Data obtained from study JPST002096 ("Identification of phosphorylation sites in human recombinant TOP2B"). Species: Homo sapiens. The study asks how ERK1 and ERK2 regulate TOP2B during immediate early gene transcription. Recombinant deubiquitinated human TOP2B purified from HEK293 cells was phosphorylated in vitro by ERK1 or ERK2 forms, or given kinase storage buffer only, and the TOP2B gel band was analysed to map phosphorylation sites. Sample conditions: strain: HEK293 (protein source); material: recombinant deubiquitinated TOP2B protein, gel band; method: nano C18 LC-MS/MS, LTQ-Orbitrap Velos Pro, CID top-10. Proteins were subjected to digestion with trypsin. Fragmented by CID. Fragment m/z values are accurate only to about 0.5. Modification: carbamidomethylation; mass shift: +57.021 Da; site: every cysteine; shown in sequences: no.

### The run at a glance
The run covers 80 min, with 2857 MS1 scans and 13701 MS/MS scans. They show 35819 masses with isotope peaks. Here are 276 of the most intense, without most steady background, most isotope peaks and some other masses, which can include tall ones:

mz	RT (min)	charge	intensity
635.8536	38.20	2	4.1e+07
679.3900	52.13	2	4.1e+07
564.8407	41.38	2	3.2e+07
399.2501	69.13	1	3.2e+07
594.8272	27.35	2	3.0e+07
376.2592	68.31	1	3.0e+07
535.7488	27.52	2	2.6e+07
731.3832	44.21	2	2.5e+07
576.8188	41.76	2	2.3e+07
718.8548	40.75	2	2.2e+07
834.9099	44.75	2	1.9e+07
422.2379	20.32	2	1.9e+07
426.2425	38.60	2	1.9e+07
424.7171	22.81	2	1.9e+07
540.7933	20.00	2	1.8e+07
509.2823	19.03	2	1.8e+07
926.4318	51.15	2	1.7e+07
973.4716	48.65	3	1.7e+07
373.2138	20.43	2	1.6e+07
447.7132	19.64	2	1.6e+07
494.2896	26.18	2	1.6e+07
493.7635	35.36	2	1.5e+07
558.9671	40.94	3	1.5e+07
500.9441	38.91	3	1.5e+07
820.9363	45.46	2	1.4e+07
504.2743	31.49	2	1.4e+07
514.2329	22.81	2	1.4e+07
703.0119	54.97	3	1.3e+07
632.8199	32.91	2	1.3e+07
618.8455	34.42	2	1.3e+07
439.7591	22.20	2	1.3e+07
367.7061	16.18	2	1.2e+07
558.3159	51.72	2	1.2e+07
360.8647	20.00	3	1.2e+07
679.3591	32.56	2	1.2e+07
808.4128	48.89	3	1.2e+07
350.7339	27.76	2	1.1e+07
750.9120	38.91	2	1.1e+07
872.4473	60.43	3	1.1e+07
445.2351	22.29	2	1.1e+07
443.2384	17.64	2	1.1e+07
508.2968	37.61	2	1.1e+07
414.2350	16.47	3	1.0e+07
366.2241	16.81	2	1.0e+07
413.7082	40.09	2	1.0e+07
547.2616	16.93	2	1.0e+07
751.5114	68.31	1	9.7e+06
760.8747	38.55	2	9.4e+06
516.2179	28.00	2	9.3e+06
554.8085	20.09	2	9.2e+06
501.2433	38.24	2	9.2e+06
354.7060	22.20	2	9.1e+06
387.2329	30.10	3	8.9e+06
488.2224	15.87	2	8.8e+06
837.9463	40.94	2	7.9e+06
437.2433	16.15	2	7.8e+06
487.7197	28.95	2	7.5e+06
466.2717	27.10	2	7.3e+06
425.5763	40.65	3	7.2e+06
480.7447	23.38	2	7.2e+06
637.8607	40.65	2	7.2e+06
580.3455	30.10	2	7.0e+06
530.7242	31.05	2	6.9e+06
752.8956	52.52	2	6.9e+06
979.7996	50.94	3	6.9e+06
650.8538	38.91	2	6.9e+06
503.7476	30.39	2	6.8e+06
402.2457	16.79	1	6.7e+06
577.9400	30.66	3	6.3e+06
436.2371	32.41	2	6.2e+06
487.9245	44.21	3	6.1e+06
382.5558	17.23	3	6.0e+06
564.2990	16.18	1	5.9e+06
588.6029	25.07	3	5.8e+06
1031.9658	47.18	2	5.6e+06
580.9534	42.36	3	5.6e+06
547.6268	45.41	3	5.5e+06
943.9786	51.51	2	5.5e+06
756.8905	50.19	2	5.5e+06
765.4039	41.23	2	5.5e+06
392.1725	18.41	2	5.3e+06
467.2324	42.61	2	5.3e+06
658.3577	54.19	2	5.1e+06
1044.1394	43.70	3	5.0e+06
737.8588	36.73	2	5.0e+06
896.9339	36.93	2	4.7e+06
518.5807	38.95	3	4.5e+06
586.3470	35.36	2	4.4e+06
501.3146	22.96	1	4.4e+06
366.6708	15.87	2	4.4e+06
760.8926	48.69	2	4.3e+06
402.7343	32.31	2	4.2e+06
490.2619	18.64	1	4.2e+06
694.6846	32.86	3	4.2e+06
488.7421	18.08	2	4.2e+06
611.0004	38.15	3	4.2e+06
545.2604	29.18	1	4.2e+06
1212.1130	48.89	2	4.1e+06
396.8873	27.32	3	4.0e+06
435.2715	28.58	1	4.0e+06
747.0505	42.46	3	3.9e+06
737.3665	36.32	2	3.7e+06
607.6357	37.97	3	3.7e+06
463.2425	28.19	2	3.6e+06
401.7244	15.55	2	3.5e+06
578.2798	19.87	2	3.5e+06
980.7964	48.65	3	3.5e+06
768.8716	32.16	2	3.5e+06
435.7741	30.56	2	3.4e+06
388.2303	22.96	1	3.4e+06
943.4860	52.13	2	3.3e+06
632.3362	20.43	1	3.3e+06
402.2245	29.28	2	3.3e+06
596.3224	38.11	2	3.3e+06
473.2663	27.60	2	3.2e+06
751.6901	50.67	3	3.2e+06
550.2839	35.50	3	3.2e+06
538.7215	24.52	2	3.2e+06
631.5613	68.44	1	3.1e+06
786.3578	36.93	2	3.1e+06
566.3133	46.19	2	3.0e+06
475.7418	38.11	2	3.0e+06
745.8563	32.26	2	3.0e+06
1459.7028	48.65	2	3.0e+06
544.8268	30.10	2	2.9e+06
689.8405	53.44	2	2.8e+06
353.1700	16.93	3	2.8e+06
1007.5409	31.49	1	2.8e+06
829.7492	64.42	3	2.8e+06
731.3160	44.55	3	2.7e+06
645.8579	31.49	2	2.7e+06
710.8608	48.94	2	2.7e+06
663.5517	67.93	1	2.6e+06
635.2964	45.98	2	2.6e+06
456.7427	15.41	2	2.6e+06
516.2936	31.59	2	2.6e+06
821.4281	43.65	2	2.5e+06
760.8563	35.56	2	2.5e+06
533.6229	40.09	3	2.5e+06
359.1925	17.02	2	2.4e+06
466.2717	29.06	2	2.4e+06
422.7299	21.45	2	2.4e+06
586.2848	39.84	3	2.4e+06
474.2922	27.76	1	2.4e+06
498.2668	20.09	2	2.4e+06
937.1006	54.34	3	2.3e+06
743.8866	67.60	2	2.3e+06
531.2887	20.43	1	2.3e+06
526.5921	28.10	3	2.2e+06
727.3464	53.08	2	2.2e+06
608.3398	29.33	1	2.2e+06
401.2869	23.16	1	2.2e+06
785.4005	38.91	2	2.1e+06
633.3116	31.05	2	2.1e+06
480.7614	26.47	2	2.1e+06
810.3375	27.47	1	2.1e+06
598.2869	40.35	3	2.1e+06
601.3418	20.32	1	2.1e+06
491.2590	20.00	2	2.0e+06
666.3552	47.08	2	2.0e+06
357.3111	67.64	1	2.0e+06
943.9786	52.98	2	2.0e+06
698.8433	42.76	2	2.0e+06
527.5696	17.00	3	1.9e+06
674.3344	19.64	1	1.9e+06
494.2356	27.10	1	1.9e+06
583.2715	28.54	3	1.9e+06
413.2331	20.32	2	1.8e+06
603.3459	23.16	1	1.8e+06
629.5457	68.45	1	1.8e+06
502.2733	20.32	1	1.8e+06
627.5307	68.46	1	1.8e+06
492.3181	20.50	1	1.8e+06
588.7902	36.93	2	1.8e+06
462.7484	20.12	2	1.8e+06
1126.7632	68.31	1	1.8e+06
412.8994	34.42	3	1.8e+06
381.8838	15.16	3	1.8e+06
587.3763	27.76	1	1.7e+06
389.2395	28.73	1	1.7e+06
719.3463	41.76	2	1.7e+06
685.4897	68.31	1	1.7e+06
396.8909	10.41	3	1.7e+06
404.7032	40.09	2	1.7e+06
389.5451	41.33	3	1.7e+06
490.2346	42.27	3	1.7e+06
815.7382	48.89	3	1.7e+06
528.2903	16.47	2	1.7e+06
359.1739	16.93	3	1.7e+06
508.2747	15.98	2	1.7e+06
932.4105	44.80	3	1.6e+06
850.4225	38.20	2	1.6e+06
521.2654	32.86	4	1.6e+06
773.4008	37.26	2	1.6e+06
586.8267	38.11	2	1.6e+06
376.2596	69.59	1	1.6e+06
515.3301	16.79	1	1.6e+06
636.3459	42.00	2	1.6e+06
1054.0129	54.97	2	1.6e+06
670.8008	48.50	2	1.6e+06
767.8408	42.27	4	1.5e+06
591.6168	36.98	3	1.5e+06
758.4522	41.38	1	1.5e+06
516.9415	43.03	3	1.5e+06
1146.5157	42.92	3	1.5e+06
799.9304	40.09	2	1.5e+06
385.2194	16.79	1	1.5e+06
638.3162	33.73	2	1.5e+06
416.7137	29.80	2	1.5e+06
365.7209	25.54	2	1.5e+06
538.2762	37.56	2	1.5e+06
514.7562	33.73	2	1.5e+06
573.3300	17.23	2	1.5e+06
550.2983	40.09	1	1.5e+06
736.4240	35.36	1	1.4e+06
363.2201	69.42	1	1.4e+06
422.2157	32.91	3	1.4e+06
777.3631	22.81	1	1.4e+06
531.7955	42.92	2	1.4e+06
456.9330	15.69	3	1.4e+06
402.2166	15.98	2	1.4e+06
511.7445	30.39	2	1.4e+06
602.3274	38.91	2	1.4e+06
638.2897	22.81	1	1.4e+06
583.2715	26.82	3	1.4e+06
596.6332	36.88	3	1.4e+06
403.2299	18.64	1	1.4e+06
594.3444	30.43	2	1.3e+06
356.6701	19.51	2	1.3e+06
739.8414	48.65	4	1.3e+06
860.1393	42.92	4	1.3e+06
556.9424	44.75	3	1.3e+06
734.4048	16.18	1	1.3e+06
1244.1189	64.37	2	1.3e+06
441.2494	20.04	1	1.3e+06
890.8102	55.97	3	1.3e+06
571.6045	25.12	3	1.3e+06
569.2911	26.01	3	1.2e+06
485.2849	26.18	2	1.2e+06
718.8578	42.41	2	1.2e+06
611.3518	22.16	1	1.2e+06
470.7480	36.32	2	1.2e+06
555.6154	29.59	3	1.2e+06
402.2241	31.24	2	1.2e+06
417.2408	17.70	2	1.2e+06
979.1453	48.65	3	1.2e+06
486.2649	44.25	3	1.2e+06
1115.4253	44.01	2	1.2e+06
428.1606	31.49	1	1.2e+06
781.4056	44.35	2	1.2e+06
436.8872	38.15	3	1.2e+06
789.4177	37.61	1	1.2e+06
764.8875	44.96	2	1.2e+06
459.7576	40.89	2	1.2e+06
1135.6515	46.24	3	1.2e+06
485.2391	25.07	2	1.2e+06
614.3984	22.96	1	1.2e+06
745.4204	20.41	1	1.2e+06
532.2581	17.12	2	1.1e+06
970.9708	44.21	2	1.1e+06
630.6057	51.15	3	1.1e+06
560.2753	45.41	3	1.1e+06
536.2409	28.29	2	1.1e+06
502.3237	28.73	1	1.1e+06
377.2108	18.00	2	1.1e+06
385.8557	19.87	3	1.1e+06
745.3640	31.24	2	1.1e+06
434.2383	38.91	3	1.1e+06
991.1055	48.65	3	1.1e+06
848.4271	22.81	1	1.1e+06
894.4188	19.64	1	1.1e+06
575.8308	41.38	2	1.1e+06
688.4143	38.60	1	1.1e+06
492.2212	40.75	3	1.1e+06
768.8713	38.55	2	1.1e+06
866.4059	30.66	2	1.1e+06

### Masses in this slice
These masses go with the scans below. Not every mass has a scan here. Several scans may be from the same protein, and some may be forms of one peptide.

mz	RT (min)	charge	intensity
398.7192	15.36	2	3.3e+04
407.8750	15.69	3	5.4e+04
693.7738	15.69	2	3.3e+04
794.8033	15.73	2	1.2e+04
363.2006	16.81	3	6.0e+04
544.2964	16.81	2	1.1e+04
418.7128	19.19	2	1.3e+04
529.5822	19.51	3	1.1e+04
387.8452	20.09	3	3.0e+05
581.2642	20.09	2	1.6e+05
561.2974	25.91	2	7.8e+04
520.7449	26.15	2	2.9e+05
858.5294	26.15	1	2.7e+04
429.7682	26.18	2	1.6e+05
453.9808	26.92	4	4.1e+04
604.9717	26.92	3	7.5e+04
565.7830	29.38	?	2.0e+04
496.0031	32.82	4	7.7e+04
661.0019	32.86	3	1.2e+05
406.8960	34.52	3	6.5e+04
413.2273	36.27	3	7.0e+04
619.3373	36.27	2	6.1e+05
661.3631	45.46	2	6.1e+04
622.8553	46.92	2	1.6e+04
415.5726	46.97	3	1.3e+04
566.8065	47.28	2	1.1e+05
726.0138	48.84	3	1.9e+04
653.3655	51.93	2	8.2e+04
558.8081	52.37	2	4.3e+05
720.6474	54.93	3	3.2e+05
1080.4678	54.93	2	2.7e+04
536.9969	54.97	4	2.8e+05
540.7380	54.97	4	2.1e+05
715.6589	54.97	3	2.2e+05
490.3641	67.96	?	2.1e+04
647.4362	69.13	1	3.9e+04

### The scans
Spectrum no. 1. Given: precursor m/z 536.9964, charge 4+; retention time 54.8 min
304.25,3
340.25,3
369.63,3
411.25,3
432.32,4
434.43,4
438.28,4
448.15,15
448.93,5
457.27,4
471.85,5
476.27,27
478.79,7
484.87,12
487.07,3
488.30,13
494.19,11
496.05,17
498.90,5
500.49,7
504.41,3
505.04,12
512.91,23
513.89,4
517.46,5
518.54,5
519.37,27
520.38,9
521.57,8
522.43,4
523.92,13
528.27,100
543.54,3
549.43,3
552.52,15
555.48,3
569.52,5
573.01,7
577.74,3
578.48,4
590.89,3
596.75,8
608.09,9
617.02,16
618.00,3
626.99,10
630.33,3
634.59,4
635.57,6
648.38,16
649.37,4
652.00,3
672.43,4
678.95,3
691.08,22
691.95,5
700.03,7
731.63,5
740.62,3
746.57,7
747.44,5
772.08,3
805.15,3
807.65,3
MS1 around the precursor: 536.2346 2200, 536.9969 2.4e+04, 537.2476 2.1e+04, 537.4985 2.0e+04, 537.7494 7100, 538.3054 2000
Ion assignments: {"y2": 304.25, "y3": 432.32, "y8++": 496.05, "b9-H2O++": 512.91, "y4": 519.37, "y4 isotope": 520.38, "y9++": 552.52, "y10-H2O++": 608.09, "y10++": 617.02, "b11-H2O++": 626.99, "y5": 648.38, "y5 isotope": 649.37, "b12-H2O++": 691.08, "b7": 746.57}
ID: EDLAAFVEELDKVESQER + a calcium ion in place of two protons (+37.947 Da) (site open)
Match probability: 0.90

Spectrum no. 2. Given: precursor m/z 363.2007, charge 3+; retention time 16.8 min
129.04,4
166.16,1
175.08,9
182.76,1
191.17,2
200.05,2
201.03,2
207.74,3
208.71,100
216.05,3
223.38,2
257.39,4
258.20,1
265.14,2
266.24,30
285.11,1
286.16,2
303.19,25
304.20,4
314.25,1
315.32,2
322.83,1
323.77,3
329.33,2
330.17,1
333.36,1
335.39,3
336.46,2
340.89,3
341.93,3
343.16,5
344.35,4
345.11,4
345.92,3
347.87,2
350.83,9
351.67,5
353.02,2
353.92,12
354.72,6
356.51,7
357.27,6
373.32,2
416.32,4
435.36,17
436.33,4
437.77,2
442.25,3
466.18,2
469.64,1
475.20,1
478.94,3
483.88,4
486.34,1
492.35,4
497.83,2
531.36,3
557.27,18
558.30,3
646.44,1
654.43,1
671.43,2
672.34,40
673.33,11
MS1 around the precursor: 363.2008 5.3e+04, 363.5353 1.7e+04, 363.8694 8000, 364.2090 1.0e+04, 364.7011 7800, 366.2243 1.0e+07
Ion assignments: {"y1": 175.08, "y3++": 208.71, "y4++": 266.24, "y2": 303.19, "y5++": 323.77, "b3": 343.16, "y6++": 373.32, "y3": 416.32, "y7++": 437.77, "b4": 442.25, "y4": 531.36, "b5": 557.27, "b5 isotope": 558.30, "b6": 672.34, "b6 isotope": 673.33}
ID: GREVN(+0.98)DLKR
Match probability: 0.99

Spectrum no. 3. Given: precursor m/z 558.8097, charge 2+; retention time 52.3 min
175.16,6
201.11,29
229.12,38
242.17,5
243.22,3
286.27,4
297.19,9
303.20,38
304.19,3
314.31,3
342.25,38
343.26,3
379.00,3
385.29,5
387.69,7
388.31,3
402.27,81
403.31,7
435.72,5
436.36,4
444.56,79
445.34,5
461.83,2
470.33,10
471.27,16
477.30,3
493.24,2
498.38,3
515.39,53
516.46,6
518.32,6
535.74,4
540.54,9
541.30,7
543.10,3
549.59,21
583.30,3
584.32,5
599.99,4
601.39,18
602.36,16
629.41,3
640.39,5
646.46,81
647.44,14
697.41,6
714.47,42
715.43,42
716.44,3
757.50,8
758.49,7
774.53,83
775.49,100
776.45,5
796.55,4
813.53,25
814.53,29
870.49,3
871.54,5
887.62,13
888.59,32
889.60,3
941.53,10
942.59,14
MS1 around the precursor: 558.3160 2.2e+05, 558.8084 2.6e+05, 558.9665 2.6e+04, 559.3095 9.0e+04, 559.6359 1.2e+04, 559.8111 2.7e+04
Ion assignments: {"y1": 175.16, "a2": 201.11, "b2": 229.12, "y2-NH3": 286.27, "y2": 303.20, "a3": 314.31, "b3": 342.25, "y3-NH3": 385.29, "y6++": 388.31, "y3": 402.27, "y3 isotope": 403.31, "b4": 471.27, "y4-NH3": 498.38, "y4": 515.39, "y4 isotope": 516.46, "b5-H2O": 584.32, "b5": 602.36, "y5-NH3": 629.41, "y5": 646.46, "y5 isotope": 647.44, "b6-H2O": 697.41, "y6-H2O": 757.50, "y6": 775.49, "y6 isotope": 776.45, "b7-H2O": 796.55, "b7": 814.53, "y7-NH3": 871.54, "y7": 888.59, "y7 isotope": 889.60, "b8": 942.59}
ID: DLIQ(+0.98)MLVQR
Match probability: 0.95

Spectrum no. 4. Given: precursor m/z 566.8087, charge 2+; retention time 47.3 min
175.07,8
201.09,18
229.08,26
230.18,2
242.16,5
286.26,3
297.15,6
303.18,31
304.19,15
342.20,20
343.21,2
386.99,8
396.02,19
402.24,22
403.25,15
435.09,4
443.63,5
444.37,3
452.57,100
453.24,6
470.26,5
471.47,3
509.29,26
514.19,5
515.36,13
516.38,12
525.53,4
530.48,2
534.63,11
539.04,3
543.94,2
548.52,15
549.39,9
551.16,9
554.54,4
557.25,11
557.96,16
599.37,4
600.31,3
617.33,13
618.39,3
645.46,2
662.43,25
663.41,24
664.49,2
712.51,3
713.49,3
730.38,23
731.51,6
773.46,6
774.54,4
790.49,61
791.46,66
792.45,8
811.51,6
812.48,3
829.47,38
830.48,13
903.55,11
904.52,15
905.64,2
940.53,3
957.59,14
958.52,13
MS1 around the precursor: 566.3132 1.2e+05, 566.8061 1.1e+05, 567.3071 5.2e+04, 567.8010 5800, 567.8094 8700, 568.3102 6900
Against scan 3, the neutral mass is about 16.00 Da heavier. Recurring here: that scan's b2, b3 and y1. Moved by the same mass: that scan's b8 to 958.52, y6 to 791.46, y7 to 904.52.
Ion assignments: {"y1": 175.07, "a2": 201.09, "b2": 229.08, "y2-H2O": 286.26, "y2": 304.19, "b3": 342.20, "y3": 403.25, "y7++": 452.57, "b4-NH3": 453.24, "b4": 470.26, "y8++": 509.29, "y4": 516.38, "precursor-H2O++": 557.96, "b5-H2O": 599.37, "b5": 617.33, "b5 isotope": 618.39, "y5": 663.41, "y5 isotope": 664.49, "b6-H2O": 712.51, "b6": 730.38, "b6 isotope": 731.51, "y6-H2O": 773.46, "y6": 791.46, "y6 isotope": 792.45, "b7-H2O": 811.51, "b7": 829.47, "b7 isotope": 830.48, "y7": 904.52, "y7 isotope": 905.64, "b8-H2O": 940.53, "b8": 958.52}
ID: DLIQM(+15.99)LVQ(+0.98)R
Match probability: 0.90
Runners-up: DLIQM(+15.99)LVQR selected as M+1, probability 0.05

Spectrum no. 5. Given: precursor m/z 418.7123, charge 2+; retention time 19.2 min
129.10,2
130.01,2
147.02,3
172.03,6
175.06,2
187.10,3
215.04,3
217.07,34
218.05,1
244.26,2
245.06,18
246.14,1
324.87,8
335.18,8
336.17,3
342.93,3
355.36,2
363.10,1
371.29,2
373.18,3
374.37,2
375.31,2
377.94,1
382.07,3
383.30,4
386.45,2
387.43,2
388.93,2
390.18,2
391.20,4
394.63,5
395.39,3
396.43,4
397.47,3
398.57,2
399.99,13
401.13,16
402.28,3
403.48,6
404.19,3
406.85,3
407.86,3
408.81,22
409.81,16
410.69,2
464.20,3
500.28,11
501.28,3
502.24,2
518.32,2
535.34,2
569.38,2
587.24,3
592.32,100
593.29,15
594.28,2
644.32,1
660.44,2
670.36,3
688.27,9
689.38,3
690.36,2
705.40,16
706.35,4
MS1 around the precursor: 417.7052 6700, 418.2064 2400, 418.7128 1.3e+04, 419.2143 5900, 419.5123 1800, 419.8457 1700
Ion assignments: {"y1": 147.02, "a2": 217.07, "b2": 245.06, "y3": 335.18, "b4": 373.18, "y4": 464.20, "y5": 535.34, "y6": 592.32, "y6 isotope": 593.29, "y7-NH3": 688.27, "y7-NH3 isotope": 689.38, "y7": 705.40, "y7 isotope": 706.35}
ID: MLGAESTK
Match probability: 0.99

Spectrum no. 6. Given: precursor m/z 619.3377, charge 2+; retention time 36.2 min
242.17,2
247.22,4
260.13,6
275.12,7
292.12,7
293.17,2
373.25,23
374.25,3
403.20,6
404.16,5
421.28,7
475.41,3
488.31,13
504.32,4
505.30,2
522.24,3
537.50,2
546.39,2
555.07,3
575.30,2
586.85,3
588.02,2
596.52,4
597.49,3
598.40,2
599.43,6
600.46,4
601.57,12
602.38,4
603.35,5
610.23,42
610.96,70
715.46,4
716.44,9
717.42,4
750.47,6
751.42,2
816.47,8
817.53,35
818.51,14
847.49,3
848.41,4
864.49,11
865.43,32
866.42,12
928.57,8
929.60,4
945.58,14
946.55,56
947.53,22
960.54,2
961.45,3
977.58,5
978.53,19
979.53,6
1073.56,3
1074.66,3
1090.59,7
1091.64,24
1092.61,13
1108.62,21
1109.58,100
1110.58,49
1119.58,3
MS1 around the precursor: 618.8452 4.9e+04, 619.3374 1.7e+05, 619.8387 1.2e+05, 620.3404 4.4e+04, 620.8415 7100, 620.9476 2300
Ion assignments: {"y2-H2O": 242.17, "y2": 260.13, "b2-NH3": 275.12, "b2": 292.12, "y3": 373.25, "y3 isotope": 374.25, "b3-H2O": 403.20, "b3": 421.28, "y4": 488.31, "b4-H2O": 504.32, "b4": 522.24, "y5-H2O": 599.43, "b5-H2O": 603.35, "precursor-H2O++": 610.23, "y6": 716.44, "y6 isotope": 717.42, "b6": 750.47, "b6 isotope": 751.42, "y7": 817.53, "y7 isotope": 818.51, "b7-H2O": 847.49, "b7-NH3": 848.41, "b7": 865.43, "b7 isotope": 866.42, "y8-H2O": 928.57, "y8": 946.55, "y8 isotope": 947.53, "b8-H2O": 960.54, "b8-NH3": 961.45, "b8": 978.53, "b8 isotope": 979.53, "b9-H2O": 1073.56, "b9-NH3": 1074.66, "b9": 1091.64, "y9": 1109.58, "y9 isotope": 1110.58}
ID: KYETVQ(+0.98)DILK
Match probability: 0.99

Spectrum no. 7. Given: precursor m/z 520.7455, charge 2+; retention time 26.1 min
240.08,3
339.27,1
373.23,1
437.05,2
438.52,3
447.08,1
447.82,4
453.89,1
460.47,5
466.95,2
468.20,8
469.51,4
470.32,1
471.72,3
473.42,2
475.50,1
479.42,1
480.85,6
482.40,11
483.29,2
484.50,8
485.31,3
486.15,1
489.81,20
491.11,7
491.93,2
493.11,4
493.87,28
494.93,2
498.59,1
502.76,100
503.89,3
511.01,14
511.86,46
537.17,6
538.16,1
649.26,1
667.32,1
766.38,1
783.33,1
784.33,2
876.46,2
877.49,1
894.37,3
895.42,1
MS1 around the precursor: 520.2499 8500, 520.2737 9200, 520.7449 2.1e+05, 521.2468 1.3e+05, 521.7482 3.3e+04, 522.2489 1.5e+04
Ion assignments: {"b2-H2O": 240.08, "y4-H2O": 484.50, "y4": 502.76, "y4 isotope": 503.89, "precursor-H2O++": 511.86}
ID: EKVEELIK with an iron(III) ion in place of three protons (+52.911 Da); the site is not settled
Match probability: 0.90

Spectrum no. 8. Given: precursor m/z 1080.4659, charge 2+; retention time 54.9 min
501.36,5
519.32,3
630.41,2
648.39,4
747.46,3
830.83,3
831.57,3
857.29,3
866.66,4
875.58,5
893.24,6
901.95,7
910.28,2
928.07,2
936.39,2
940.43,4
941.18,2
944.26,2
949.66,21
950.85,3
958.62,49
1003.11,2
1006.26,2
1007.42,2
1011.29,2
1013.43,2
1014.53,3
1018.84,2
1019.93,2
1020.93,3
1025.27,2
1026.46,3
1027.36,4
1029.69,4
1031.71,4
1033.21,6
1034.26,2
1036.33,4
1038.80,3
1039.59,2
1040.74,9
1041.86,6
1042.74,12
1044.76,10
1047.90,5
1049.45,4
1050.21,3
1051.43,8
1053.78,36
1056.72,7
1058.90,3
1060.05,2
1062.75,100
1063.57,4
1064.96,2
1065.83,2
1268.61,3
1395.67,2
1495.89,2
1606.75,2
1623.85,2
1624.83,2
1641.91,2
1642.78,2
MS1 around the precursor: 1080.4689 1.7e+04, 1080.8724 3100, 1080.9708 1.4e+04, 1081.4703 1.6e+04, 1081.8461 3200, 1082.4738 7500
Ion assignments: {"y4-H2O": 501.36, "y4": 519.32, "y5": 648.39, "y6": 747.46, "y13++": 830.83, "y7": 875.58, "y15++": 901.95, "b8-H2O": 910.28, "y16-H2O++": 949.66, "y16++": 958.62, "b12-H2O": 1395.67, "b14-H2O": 1623.85, "b14-H2O isotope": 1624.83, "y13-H2O": 1642.78}
ID: EDLAAFVEELDKVESQER, carrying an iron(III) ion in place of three protons (+52.911 Da) at an undetermined site
Match probability: 0.90

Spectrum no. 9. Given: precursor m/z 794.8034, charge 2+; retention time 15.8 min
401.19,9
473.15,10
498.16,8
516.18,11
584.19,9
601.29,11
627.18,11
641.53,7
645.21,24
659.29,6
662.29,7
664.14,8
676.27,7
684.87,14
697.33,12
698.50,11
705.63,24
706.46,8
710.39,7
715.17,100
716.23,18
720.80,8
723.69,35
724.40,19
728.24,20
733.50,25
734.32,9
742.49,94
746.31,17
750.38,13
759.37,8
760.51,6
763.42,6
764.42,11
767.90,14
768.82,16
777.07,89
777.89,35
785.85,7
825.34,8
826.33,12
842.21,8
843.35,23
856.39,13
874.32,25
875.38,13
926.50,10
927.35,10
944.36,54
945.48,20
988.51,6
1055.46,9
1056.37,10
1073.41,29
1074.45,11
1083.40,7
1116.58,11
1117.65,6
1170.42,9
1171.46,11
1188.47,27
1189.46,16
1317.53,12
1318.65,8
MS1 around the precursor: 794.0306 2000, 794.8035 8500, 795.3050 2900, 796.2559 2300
Ion assignments: {"b4": 401.19, "y4": 473.15, "b5-H2O": 498.16, "b5": 516.18, "y5-NH3": 584.19, "y5": 601.29, "b6-H2O": 627.18, "b6": 645.21, "y11++": 659.29, "b12++": 684.87, "y6": 715.17, "y6 isotope": 716.23, "y12++": 723.69, "b7-H2O": 728.24, "b13++": 742.49, "b7": 746.31, "y13++": 759.37, "precursor-H2O++": 785.85, "y7-H2O": 825.34, "y7-NH3": 826.33, "y7": 843.35, "b8-H2O": 856.39, "b8": 874.32, "b8 isotope": 875.38, "y8-NH3": 927.35, "y8": 944.36, "y8 isotope": 945.48, "b9": 988.51, "y9-NH3": 1056.37, "y9": 1073.41, "y9 isotope": 1074.45, "b10": 1116.58, "b10 isotope": 1117.65, "y10-H2O": 1170.42, "y10-NH3": 1171.46, "y10": 1188.47, "y10 isotope": 1189.46, "y11": 1317.53, "y11 isotope": 1318.65}
ID: AAEEDETQNQHDDS
Match probability: 0.99

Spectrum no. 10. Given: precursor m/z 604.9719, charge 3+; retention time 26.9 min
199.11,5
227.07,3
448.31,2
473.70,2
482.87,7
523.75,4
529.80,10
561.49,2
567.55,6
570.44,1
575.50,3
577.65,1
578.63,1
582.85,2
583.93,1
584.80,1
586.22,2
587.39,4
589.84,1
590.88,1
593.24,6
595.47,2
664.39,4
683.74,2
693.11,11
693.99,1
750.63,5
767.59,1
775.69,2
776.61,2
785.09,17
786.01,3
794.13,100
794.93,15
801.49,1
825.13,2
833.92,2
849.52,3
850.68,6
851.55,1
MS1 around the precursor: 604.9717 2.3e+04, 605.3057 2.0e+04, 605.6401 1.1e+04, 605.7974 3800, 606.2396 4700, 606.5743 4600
Ion assignments: {"a2": 199.11, "b2": 227.07, "y8++": 482.87, "y13+++": 529.80, "b9++": 575.50, "y6": 664.39, "y11++": 693.11, "y12++": 750.63, "y13++": 794.13, "b7": 849.52, "y14++": 850.68}
ID: LISDYKEYHTDTTVK
Match probability: 0.99

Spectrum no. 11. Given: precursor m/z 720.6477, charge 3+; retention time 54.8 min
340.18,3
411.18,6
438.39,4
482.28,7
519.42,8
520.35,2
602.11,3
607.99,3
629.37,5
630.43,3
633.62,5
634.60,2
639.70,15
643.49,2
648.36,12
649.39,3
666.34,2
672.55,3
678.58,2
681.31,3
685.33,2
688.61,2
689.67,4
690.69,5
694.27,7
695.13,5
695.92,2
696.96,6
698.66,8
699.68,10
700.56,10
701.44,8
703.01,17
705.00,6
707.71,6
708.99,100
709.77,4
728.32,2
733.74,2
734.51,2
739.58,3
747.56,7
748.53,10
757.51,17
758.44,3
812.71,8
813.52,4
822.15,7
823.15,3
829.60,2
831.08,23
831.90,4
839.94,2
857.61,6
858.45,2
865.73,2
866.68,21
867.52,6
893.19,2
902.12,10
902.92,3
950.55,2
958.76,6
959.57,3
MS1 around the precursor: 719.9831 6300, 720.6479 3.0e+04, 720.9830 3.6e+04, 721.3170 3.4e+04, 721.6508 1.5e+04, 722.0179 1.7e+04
Same neutral mass as scan 8, at another charge and at about the same time. A modification may sit on another residue here, which would move the fragments between the two sites. Shared peaks include scan 8's y4, y5, y6, y13++ and y15++.
Ion assignments: {"y4": 519.42, "y4 isotope": 520.35, "b6-H2O": 629.37, "y16+++": 639.70, "y5": 648.36, "y5 isotope": 649.39, "b12-H2O++": 698.66, "y6": 747.56, "b14-H2O++": 812.71, "y13++": 831.08, "y14++": 866.68, "y15++": 902.12}
ID: EDLAAFVEELDKVESQER with an iron(III) ion in place of three protons (+52.911 Da); the site is not settled
Match probability: 0.90

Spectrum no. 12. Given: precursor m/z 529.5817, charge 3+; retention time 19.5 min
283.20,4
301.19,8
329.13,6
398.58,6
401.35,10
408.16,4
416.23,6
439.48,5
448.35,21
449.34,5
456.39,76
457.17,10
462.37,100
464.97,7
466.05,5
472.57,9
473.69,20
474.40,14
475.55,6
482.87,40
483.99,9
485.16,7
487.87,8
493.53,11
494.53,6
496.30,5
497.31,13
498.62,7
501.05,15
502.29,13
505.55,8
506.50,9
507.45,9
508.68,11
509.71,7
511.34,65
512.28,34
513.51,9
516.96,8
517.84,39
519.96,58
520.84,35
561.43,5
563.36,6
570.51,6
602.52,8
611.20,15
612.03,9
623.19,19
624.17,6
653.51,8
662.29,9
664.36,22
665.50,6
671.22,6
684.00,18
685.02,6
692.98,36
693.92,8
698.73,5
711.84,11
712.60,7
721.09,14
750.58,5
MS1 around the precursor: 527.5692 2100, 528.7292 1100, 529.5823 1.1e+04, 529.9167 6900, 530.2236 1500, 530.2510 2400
Compared with scan 10, this peptide measures about 226.17 Da lighter. The peaks in common include that scan's y6, y8++, y11++ and y12++. Moved by the same mass: that scan's b7 to 623.19 (b5 here).
Ion assignments: {"y7++": 401.35, "y4": 448.35, "y4 isotope": 449.34, "b7++ or y11+++": 462.37, "y8++": 482.87, "y5": 563.36, "b5": 623.19, "b5 isotope": 624.17, "y6": 664.36, "y6 isotope": 665.50, "y11++": 692.98, "b12++": 721.09, "y12++": 750.58}
ID: SDYKEYHTDTTVK
Match probability: 0.99

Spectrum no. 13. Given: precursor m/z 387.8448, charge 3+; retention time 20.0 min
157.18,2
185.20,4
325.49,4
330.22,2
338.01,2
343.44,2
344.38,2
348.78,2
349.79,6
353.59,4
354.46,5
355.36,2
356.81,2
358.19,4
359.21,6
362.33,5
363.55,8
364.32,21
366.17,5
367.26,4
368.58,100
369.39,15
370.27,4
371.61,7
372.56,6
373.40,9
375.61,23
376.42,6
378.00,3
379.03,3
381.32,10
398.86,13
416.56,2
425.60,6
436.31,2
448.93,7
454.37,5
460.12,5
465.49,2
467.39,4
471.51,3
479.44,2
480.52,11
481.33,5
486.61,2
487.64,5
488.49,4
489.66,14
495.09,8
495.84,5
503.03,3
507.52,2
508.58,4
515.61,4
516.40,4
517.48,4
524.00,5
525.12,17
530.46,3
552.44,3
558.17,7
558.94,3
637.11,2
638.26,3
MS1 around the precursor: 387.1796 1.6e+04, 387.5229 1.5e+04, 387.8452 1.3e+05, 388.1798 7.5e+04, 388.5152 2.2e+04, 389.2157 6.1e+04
Ion assignments: {"b2": 185.20, "y4": 454.37, "y9++": 489.66, "y10++ or y5": 525.12}
ID: LAQAEAAGLHK plus an iron(III) ion in place of three protons (+52.911 Da), site not determined
Match probability: 0.90

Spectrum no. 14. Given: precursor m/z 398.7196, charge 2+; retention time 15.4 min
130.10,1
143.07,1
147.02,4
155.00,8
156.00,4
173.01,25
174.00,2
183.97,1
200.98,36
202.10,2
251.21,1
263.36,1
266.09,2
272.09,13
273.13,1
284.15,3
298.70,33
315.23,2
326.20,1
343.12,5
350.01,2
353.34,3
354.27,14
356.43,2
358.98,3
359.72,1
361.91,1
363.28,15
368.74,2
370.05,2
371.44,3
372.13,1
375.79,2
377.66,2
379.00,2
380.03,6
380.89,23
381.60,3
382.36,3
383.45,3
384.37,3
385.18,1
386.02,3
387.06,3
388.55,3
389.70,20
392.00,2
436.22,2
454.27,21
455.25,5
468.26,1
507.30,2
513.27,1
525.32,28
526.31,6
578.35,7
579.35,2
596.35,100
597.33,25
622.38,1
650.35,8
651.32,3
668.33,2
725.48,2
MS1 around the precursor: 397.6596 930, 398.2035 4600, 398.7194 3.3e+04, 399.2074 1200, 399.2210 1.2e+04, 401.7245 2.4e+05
Ion assignments: {"y1": 147.02, "a2": 173.01, "b2": 200.98, "b3": 272.09, "y2": 284.15, "y6++": 298.70, "b4": 343.12, "y7-H2O++": 354.27, "y7++": 363.28, "precursor-H2O++": 389.70, "y4-H2O": 436.22, "y4": 454.27, "y4 isotope": 455.25, "y5-H2O": 507.30, "y5": 525.32, "y5 isotope": 526.31, "y6-H2O": 578.35, "y6": 596.35, "y6 isotope": 597.33, "b7": 650.35, "b7 isotope": 651.32, "y7": 725.48}
ID: AEAAGLHK
Match probability: 0.99

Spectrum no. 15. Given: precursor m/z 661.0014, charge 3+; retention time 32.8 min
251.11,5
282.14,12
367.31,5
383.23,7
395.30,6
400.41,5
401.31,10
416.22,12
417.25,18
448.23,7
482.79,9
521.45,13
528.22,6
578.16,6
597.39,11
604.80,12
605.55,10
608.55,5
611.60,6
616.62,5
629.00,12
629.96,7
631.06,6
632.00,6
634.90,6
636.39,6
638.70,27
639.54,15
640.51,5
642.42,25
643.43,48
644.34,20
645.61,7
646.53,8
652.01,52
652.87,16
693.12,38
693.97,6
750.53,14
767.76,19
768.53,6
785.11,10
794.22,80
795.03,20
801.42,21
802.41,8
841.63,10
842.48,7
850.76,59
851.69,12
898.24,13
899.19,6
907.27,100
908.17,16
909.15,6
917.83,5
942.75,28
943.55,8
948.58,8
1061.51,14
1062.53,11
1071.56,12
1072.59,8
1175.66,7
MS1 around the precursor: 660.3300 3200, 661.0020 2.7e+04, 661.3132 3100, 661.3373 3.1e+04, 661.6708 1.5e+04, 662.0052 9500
Compared with scan 10, this peptide measures about 168.09 Da heavier. The peaks in common include that scan's y8++, y11++, y12++, y13++ and y14++. Moved by the same mass: that scan's b2 to 395.30 (b4 here).
Ion assignments: {"b3": 282.14, "a4": 367.31, "b4": 395.30, "y7++": 401.31, "y4": 448.23, "y8++": 482.79, "b6": 597.39, "y10++": 611.60, "y16+++": 629.00, "y11++": 693.12, "y12++": 750.53, "b13++": 767.76, "y13-H2O++": 785.11, "y13++": 794.22, "y7": 801.42, "y7 isotope": 802.41, "y14-H2O++": 841.63, "y14++": 850.76, "y15++": 907.27, "y16++": 942.75}
ID: PALISDYKEYHTDTTVK
Match probability: 0.99

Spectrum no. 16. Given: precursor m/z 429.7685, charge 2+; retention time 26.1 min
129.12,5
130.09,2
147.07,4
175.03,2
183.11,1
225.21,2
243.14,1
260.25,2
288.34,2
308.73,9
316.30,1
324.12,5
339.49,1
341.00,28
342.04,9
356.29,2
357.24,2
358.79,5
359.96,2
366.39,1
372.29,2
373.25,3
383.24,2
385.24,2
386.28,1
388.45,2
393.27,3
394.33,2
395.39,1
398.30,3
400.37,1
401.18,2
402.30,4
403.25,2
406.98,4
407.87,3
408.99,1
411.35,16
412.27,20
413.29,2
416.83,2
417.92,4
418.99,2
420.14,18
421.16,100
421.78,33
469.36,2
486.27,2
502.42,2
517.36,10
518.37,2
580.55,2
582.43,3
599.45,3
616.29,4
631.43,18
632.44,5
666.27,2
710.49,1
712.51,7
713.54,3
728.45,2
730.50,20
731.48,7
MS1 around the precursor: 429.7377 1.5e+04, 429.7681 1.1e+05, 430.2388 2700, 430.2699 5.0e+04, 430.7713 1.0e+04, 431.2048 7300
Ion assignments: {"y1-H2O": 129.12, "y1": 147.07, "y2": 260.25, "y3-NH3": 356.29, "y3": 373.25, "precursor-H2O++": 421.16, "b4": 486.27, "b5-NH3": 582.43, "b5": 599.45, "y5": 631.43, "y5 isotope": 632.44, "y6": 730.50, "y6 isotope": 731.48}
ID: KVEELIK
Match probability: 0.99

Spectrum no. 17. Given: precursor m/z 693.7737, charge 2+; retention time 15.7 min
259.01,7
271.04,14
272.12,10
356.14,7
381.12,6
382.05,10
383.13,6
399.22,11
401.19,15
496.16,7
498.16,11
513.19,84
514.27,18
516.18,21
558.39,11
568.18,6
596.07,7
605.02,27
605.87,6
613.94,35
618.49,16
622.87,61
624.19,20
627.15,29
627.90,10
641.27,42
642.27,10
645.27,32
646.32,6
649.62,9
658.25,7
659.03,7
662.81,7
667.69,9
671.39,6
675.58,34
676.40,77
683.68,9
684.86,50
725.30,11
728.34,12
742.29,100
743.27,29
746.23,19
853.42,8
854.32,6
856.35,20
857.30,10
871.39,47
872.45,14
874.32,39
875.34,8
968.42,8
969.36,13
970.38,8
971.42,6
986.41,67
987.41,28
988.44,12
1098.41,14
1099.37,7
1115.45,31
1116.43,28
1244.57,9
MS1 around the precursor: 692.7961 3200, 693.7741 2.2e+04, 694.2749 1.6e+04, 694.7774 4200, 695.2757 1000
Relative to scan 9, the neutral mass is about 202.06 Da lighter. Recurring here: that scan's b4, b5, b6, b7 and b8. Moved by the same mass: that scan's y4 to 271.04 (y2 here), y5 to 399.22 (y3 here), y6 to 513.19 (y4 here), y7 to 641.27 (y5 here), y8 to 742.29 (y6 here).
Ion assignments: {"y2": 271.04, "b3": 272.12, "y3-H2O": 381.12, "y3-NH3": 382.05, "y3": 399.22, "b4": 401.19, "y4-NH3": 496.16, "b5-H2O": 498.16, "y4": 513.19, "y4 isotope": 514.27, "b5": 516.18, "y9++": 558.39, "y10++": 622.87, "y5-NH3": 624.19, "y5": 641.27, "y5 isotope": 642.27, "b6": 645.27, "b6 isotope": 646.32, "y11++": 658.25, "precursor-H2O++": 684.86, "y6-NH3": 725.30, "b7-H2O": 728.34, "y6": 742.29, "y6 isotope": 743.27, "b7": 746.23, "y7-H2O": 853.42, "b8-H2O": 856.35, "y7": 871.39, "y7 isotope": 872.45, "b8": 874.32, "b8 isotope": 875.34, "y8-H2O": 968.42, "y8-NH3": 969.36, "y8": 986.41, "y8 isotope": 987.41, "b10-H2O or y9-NH3": 1098.41, "y9": 1115.45, "y10": 1244.57}
ID: AAEEDETQNQHD
Match probability: 0.99

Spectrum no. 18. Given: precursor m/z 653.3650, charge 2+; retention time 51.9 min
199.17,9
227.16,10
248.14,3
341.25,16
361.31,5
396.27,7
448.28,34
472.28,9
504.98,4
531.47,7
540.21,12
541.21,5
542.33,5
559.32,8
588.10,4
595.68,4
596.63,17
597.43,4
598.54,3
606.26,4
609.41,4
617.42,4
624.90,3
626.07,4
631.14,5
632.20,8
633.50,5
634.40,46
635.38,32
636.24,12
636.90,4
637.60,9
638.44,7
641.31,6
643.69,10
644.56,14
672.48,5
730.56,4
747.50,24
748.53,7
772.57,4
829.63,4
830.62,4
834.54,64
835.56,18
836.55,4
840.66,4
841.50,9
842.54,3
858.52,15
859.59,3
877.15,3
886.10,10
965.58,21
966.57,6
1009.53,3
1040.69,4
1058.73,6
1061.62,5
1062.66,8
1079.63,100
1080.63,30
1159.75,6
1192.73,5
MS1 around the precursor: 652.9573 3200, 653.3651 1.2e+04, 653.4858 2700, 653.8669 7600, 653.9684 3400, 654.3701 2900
Ion assignments: {"a2": 199.17, "b2": 227.16, "y2": 248.14, "b3": 341.25, "y3": 361.31, "y4": 448.28, "b4": 472.28, "y9++": 540.21, "b5": 559.32, "y5-NH3": 617.42, "y5": 634.40, "precursor-H2O++": 644.56, "b6": 672.48, "y6": 747.50, "y6 isotope": 748.53, "y7": 834.54, "y7 isotope": 835.56, "b7-NH3": 841.50, "b7-NH3 isotope": 842.54, "b7": 858.52, "b7 isotope": 859.59, "y8": 965.58, "y8 isotope": 966.57, "b9-H2O": 1040.69, "b9": 1058.73, "y9-H2O": 1061.62, "y9-NH3": 1062.66, "y9": 1079.63, "y9 isotope": 1080.63, "b10": 1159.75, "y10": 1192.73}
ID: ILNMSLWSLTK
Match probability: 0.99

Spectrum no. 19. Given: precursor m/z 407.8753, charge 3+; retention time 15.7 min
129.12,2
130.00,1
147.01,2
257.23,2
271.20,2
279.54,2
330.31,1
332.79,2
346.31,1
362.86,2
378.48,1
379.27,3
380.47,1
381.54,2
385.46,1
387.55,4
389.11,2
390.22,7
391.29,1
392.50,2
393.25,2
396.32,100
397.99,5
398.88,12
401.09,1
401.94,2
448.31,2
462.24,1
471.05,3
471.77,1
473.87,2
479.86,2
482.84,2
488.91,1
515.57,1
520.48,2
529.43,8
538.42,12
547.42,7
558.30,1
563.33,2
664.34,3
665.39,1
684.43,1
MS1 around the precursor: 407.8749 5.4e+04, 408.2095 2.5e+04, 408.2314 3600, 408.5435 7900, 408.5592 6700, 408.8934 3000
Ion assignments: no ion series assigned
ID: unknown

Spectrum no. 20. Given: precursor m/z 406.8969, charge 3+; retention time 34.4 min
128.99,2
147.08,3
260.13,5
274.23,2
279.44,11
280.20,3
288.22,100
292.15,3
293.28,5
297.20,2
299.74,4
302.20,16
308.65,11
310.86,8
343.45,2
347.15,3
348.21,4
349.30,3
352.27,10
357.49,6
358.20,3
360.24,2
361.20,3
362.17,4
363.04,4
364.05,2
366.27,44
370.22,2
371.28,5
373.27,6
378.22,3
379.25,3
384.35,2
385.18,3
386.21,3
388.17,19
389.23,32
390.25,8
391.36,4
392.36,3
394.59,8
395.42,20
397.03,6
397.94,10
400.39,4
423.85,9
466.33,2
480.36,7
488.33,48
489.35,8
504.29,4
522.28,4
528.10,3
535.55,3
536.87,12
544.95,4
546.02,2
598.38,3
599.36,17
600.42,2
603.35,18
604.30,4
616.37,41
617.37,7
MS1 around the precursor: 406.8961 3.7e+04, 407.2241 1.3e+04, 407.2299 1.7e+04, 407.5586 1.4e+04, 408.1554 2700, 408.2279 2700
Against scan 6, the neutral mass is about 18.99 Da lighter. Shared peaks include that scan's b2, y2, y3 and y4.
Ion assignments: {"y1": 147.08, "y2": 260.13, "b2": 292.15, "b5++": 302.20, "y5++": 308.65, "b6++": 366.27, "y3": 373.27, "b7++": 423.85, "y4": 488.33, "y4 isotope": 489.35, "b4": 504.29, "b9++ or y9-H2O++": 536.87, "y5-NH3": 599.36, "y5-NH3 isotope": 600.42, "b5": 603.35, "b5 isotope": 604.30, "y5": 616.37, "y5 isotope": 617.37}
ID: KYE(-18.01)TVQDILK
Match probability: 0.75
Runners-up: KYET(-18.01)VQDILK, probability 0.15

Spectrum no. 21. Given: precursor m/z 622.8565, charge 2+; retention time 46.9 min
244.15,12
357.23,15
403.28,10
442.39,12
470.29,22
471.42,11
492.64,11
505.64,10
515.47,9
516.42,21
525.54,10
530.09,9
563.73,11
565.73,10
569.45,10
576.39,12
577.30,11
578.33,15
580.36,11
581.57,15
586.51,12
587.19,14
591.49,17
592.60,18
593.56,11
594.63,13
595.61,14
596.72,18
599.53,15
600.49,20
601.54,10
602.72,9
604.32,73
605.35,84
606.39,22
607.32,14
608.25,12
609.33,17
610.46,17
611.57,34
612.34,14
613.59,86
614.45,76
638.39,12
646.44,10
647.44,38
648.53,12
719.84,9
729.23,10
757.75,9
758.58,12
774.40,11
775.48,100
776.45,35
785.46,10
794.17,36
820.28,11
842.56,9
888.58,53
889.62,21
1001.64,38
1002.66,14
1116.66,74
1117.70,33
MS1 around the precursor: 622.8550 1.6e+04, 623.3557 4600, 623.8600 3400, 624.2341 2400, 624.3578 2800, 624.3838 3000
Compared with scan 3, the neutral mass is about 128.09 Da heavier. The peaks in common include scan 3's y6 and y7. Moved by the same mass: scan 3's b2 to 357.23 (b3 here), b3 to 470.29 (b4 here).
Ion assignments: {"b2": 244.15, "b3": 357.23, "y3": 403.28, "a4": 442.39, "b4": 470.29, "y4": 516.42, "b5-H2O": 580.36, "precursor-H2O++": 613.59, "y5": 647.44, "y5 isotope": 648.53, "y6": 775.48, "y6 isotope": 776.45, "b7": 842.56, "y7": 888.58, "y7 isotope": 889.62, "y8": 1001.64, "y8 isotope": 1002.66, "y9": 1116.66, "y9 isotope": 1117.70}
ID: KDLIQMLVQ(+0.98)R
Match probability: 0.98

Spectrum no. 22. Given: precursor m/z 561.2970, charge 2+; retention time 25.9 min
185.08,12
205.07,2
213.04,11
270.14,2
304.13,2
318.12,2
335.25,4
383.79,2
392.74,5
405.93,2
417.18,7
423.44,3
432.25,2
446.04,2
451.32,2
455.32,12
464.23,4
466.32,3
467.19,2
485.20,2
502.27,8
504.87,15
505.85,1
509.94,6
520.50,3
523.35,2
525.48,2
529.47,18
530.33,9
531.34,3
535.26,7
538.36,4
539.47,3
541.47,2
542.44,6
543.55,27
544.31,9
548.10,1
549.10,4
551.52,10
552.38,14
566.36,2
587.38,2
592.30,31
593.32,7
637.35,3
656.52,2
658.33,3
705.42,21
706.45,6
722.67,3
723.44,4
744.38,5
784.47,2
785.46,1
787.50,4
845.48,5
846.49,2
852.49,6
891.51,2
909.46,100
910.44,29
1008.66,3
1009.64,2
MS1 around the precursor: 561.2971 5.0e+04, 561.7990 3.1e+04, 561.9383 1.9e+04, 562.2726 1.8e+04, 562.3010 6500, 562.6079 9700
Against scan 5, the neutral mass is about 285.17 Da heavier. Shared peaks include scan 5's y3, y4, y5, y6 and y7. Moved by the same mass: scan 5's b2 to 530.33 (b5 here), b4 to 658.33 (b7 here).
Ion assignments: {"a2": 185.08, "b2": 213.04, "y3-NH3": 318.12, "y3": 335.25, "b4": 417.18, "y9++": 455.32, "y4": 464.23, "a5": 502.27, "y10++": 504.87, "b5": 530.33, "b5 isotope": 531.34, "y5": 535.26, "precursor-H2O++": 552.38, "b6": 587.38, "y6": 592.30, "y6 isotope": 593.32, "b7": 658.33, "y7": 705.42, "y7 isotope": 706.45, "b8": 787.50, "y8": 852.49, "y9": 909.46, "y9 isotope": 910.44, "y10": 1008.66, "y10 isotope": 1009.64}
ID: LVGM(+15.99)LGAESTK
Match probability: 0.99

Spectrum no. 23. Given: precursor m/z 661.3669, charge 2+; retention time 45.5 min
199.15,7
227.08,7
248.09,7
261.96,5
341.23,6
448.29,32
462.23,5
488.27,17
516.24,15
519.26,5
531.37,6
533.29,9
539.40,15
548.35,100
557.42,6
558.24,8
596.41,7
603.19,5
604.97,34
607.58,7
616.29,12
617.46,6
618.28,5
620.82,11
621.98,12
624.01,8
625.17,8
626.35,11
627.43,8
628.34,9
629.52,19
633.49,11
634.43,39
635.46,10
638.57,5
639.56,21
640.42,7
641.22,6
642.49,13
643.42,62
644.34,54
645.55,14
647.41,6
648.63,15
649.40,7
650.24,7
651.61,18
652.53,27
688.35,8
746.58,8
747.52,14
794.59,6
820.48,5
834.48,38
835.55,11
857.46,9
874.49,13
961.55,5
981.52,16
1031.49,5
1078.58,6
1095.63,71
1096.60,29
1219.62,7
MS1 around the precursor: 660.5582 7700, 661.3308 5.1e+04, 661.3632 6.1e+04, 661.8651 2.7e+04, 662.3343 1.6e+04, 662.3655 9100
Against scan 18, this peptide measures about 16.00 Da heavier. Recurring here: that scan's b2, b3, y2, y4, y5, y6 and y7. Shifted by that mass: that scan's b4 to 488.27, b6 to 688.35, b7 to 874.49, y8 to 981.52, y9 to 1095.63.
Ion assignments: {"a2": 199.15, "b2": 227.08, "y2": 248.09, "b3": 341.23, "y4": 448.29, "b4": 488.27, "y9-H2O++": 539.40, "y9++": 548.35, "b5-H2O": 557.42, "b5-NH3": 558.24, "y10++": 604.97, "y5-H2O": 616.29, "y5-H2O isotope": 617.46, "y5": 634.43, "y5 isotope": 635.46, "precursor-H2O++": 652.53, "b6": 688.35, "y6": 747.52, "y7": 834.48, "y7 isotope": 835.55, "b7-NH3": 857.46, "b7": 874.49, "b8": 961.55, "y8": 981.52, "y9-NH3": 1078.58, "y9": 1095.63, "y9 isotope": 1096.60}
ID: ILNM(+15.99)SLWSLTK
Match probability: 0.99

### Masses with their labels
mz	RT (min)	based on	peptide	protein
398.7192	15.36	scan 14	AEAAGLHK	TOP2B
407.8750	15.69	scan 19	unassigned	-
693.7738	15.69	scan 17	AAEEDETQNQHD	TOP2B
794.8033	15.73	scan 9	AAEEDETQNQHDDS	TOP2B
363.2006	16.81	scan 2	GREVN(+0.98)DLKR	TOP2B
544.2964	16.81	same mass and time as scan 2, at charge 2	GREVN(+0.98)DLKR	TOP2B
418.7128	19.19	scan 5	MLGAESTK	TOP2B
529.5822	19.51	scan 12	SDYKEYHTDTTVK	TOP2B
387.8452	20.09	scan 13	LAQAEAAGLHK and an iron(III) ion in place of three protons (+52.911 Da), position not fixed by the fragments	TOP2B
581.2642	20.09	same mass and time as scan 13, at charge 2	LAQAEAAGLHK with an iron(III) ion in place of three protons (+52.911 Da) (unlocalised)	TOP2B
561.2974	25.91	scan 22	LVGM(+15.99)LGAESTK	TOP2B
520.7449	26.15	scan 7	EKVEELIK with an iron(III) ion in place of three protons (+52.911 Da) (unlocalised)	TOP2B
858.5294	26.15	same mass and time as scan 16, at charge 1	KVEELIK	TOP2B
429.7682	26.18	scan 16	KVEELIK	TOP2B
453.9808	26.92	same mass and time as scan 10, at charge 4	LISDYKEYHTDTTVK	TOP2B
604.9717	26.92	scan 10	LISDYKEYHTDTTVK	TOP2B
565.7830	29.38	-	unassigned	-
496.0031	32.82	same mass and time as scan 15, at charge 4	PALISDYKEYHTDTTVK	TOP2B
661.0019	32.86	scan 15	PALISDYKEYHTDTTVK	TOP2B
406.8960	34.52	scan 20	KYE(-18.01)TVQDILK (site uncertain)	TOP2B
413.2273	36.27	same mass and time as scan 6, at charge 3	KYETVQ(+0.98)DILK	TOP2B
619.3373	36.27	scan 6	KYETVQ(+0.98)DILK	TOP2B
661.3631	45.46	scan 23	ILNM(+15.99)SLWSLTK	TOP2B
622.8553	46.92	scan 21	KDLIQMLVQ(+0.98)R	TOP2B
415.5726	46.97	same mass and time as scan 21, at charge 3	KDLIQMLVQ(+0.98)R	TOP2B
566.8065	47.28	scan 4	DLIQM(+15.99)LVQ(+0.98)R	TOP2B
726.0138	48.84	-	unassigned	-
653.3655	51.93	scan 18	ILNMSLWSLTK	TOP2B
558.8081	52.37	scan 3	DLIQ(+0.98)MLVQR	TOP2B
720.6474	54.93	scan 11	EDLAAFVEELDKVESQER plus an iron(III) ion in place of three protons (+52.911 Da), site not determined	TOP2B
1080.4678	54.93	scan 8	EDLAAFVEELDKVESQER, carrying an iron(III) ion in place of three protons (+52.911 Da) at an undetermined site	TOP2B
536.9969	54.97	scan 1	EDLAAFVEELDKVESQER with a calcium ion in place of two protons (+37.947 Da) (unlocalised)	TOP2B
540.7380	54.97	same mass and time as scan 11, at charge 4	EDLAAFVEELDKVESQER with an iron(III) ion in place of three protons (+52.911 Da); the site is not settled	TOP2B
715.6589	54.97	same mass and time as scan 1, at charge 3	EDLAAFVEELDKVESQER with a calcium ion in place of two protons (+37.947 Da) (unlocalised)	TOP2B
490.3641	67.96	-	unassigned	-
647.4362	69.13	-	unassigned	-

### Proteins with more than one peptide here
- Scans 1, 2, 3, 4, 5, 6, 7, 8, 9, 10, 11, 12, 13, 14, 15, 16, 17, 18, 20, 21, 22 and 23: 17 peptides of DNA topoisomerase 2-beta (TOP2B, Q02880). These scans cover residues 972-988, 998-1008, 1032-1041, 1058-1068, 1092-1101, 1118-1131, 1146-1164, 1170-1178 and 1187-1204 of its 1626 residues.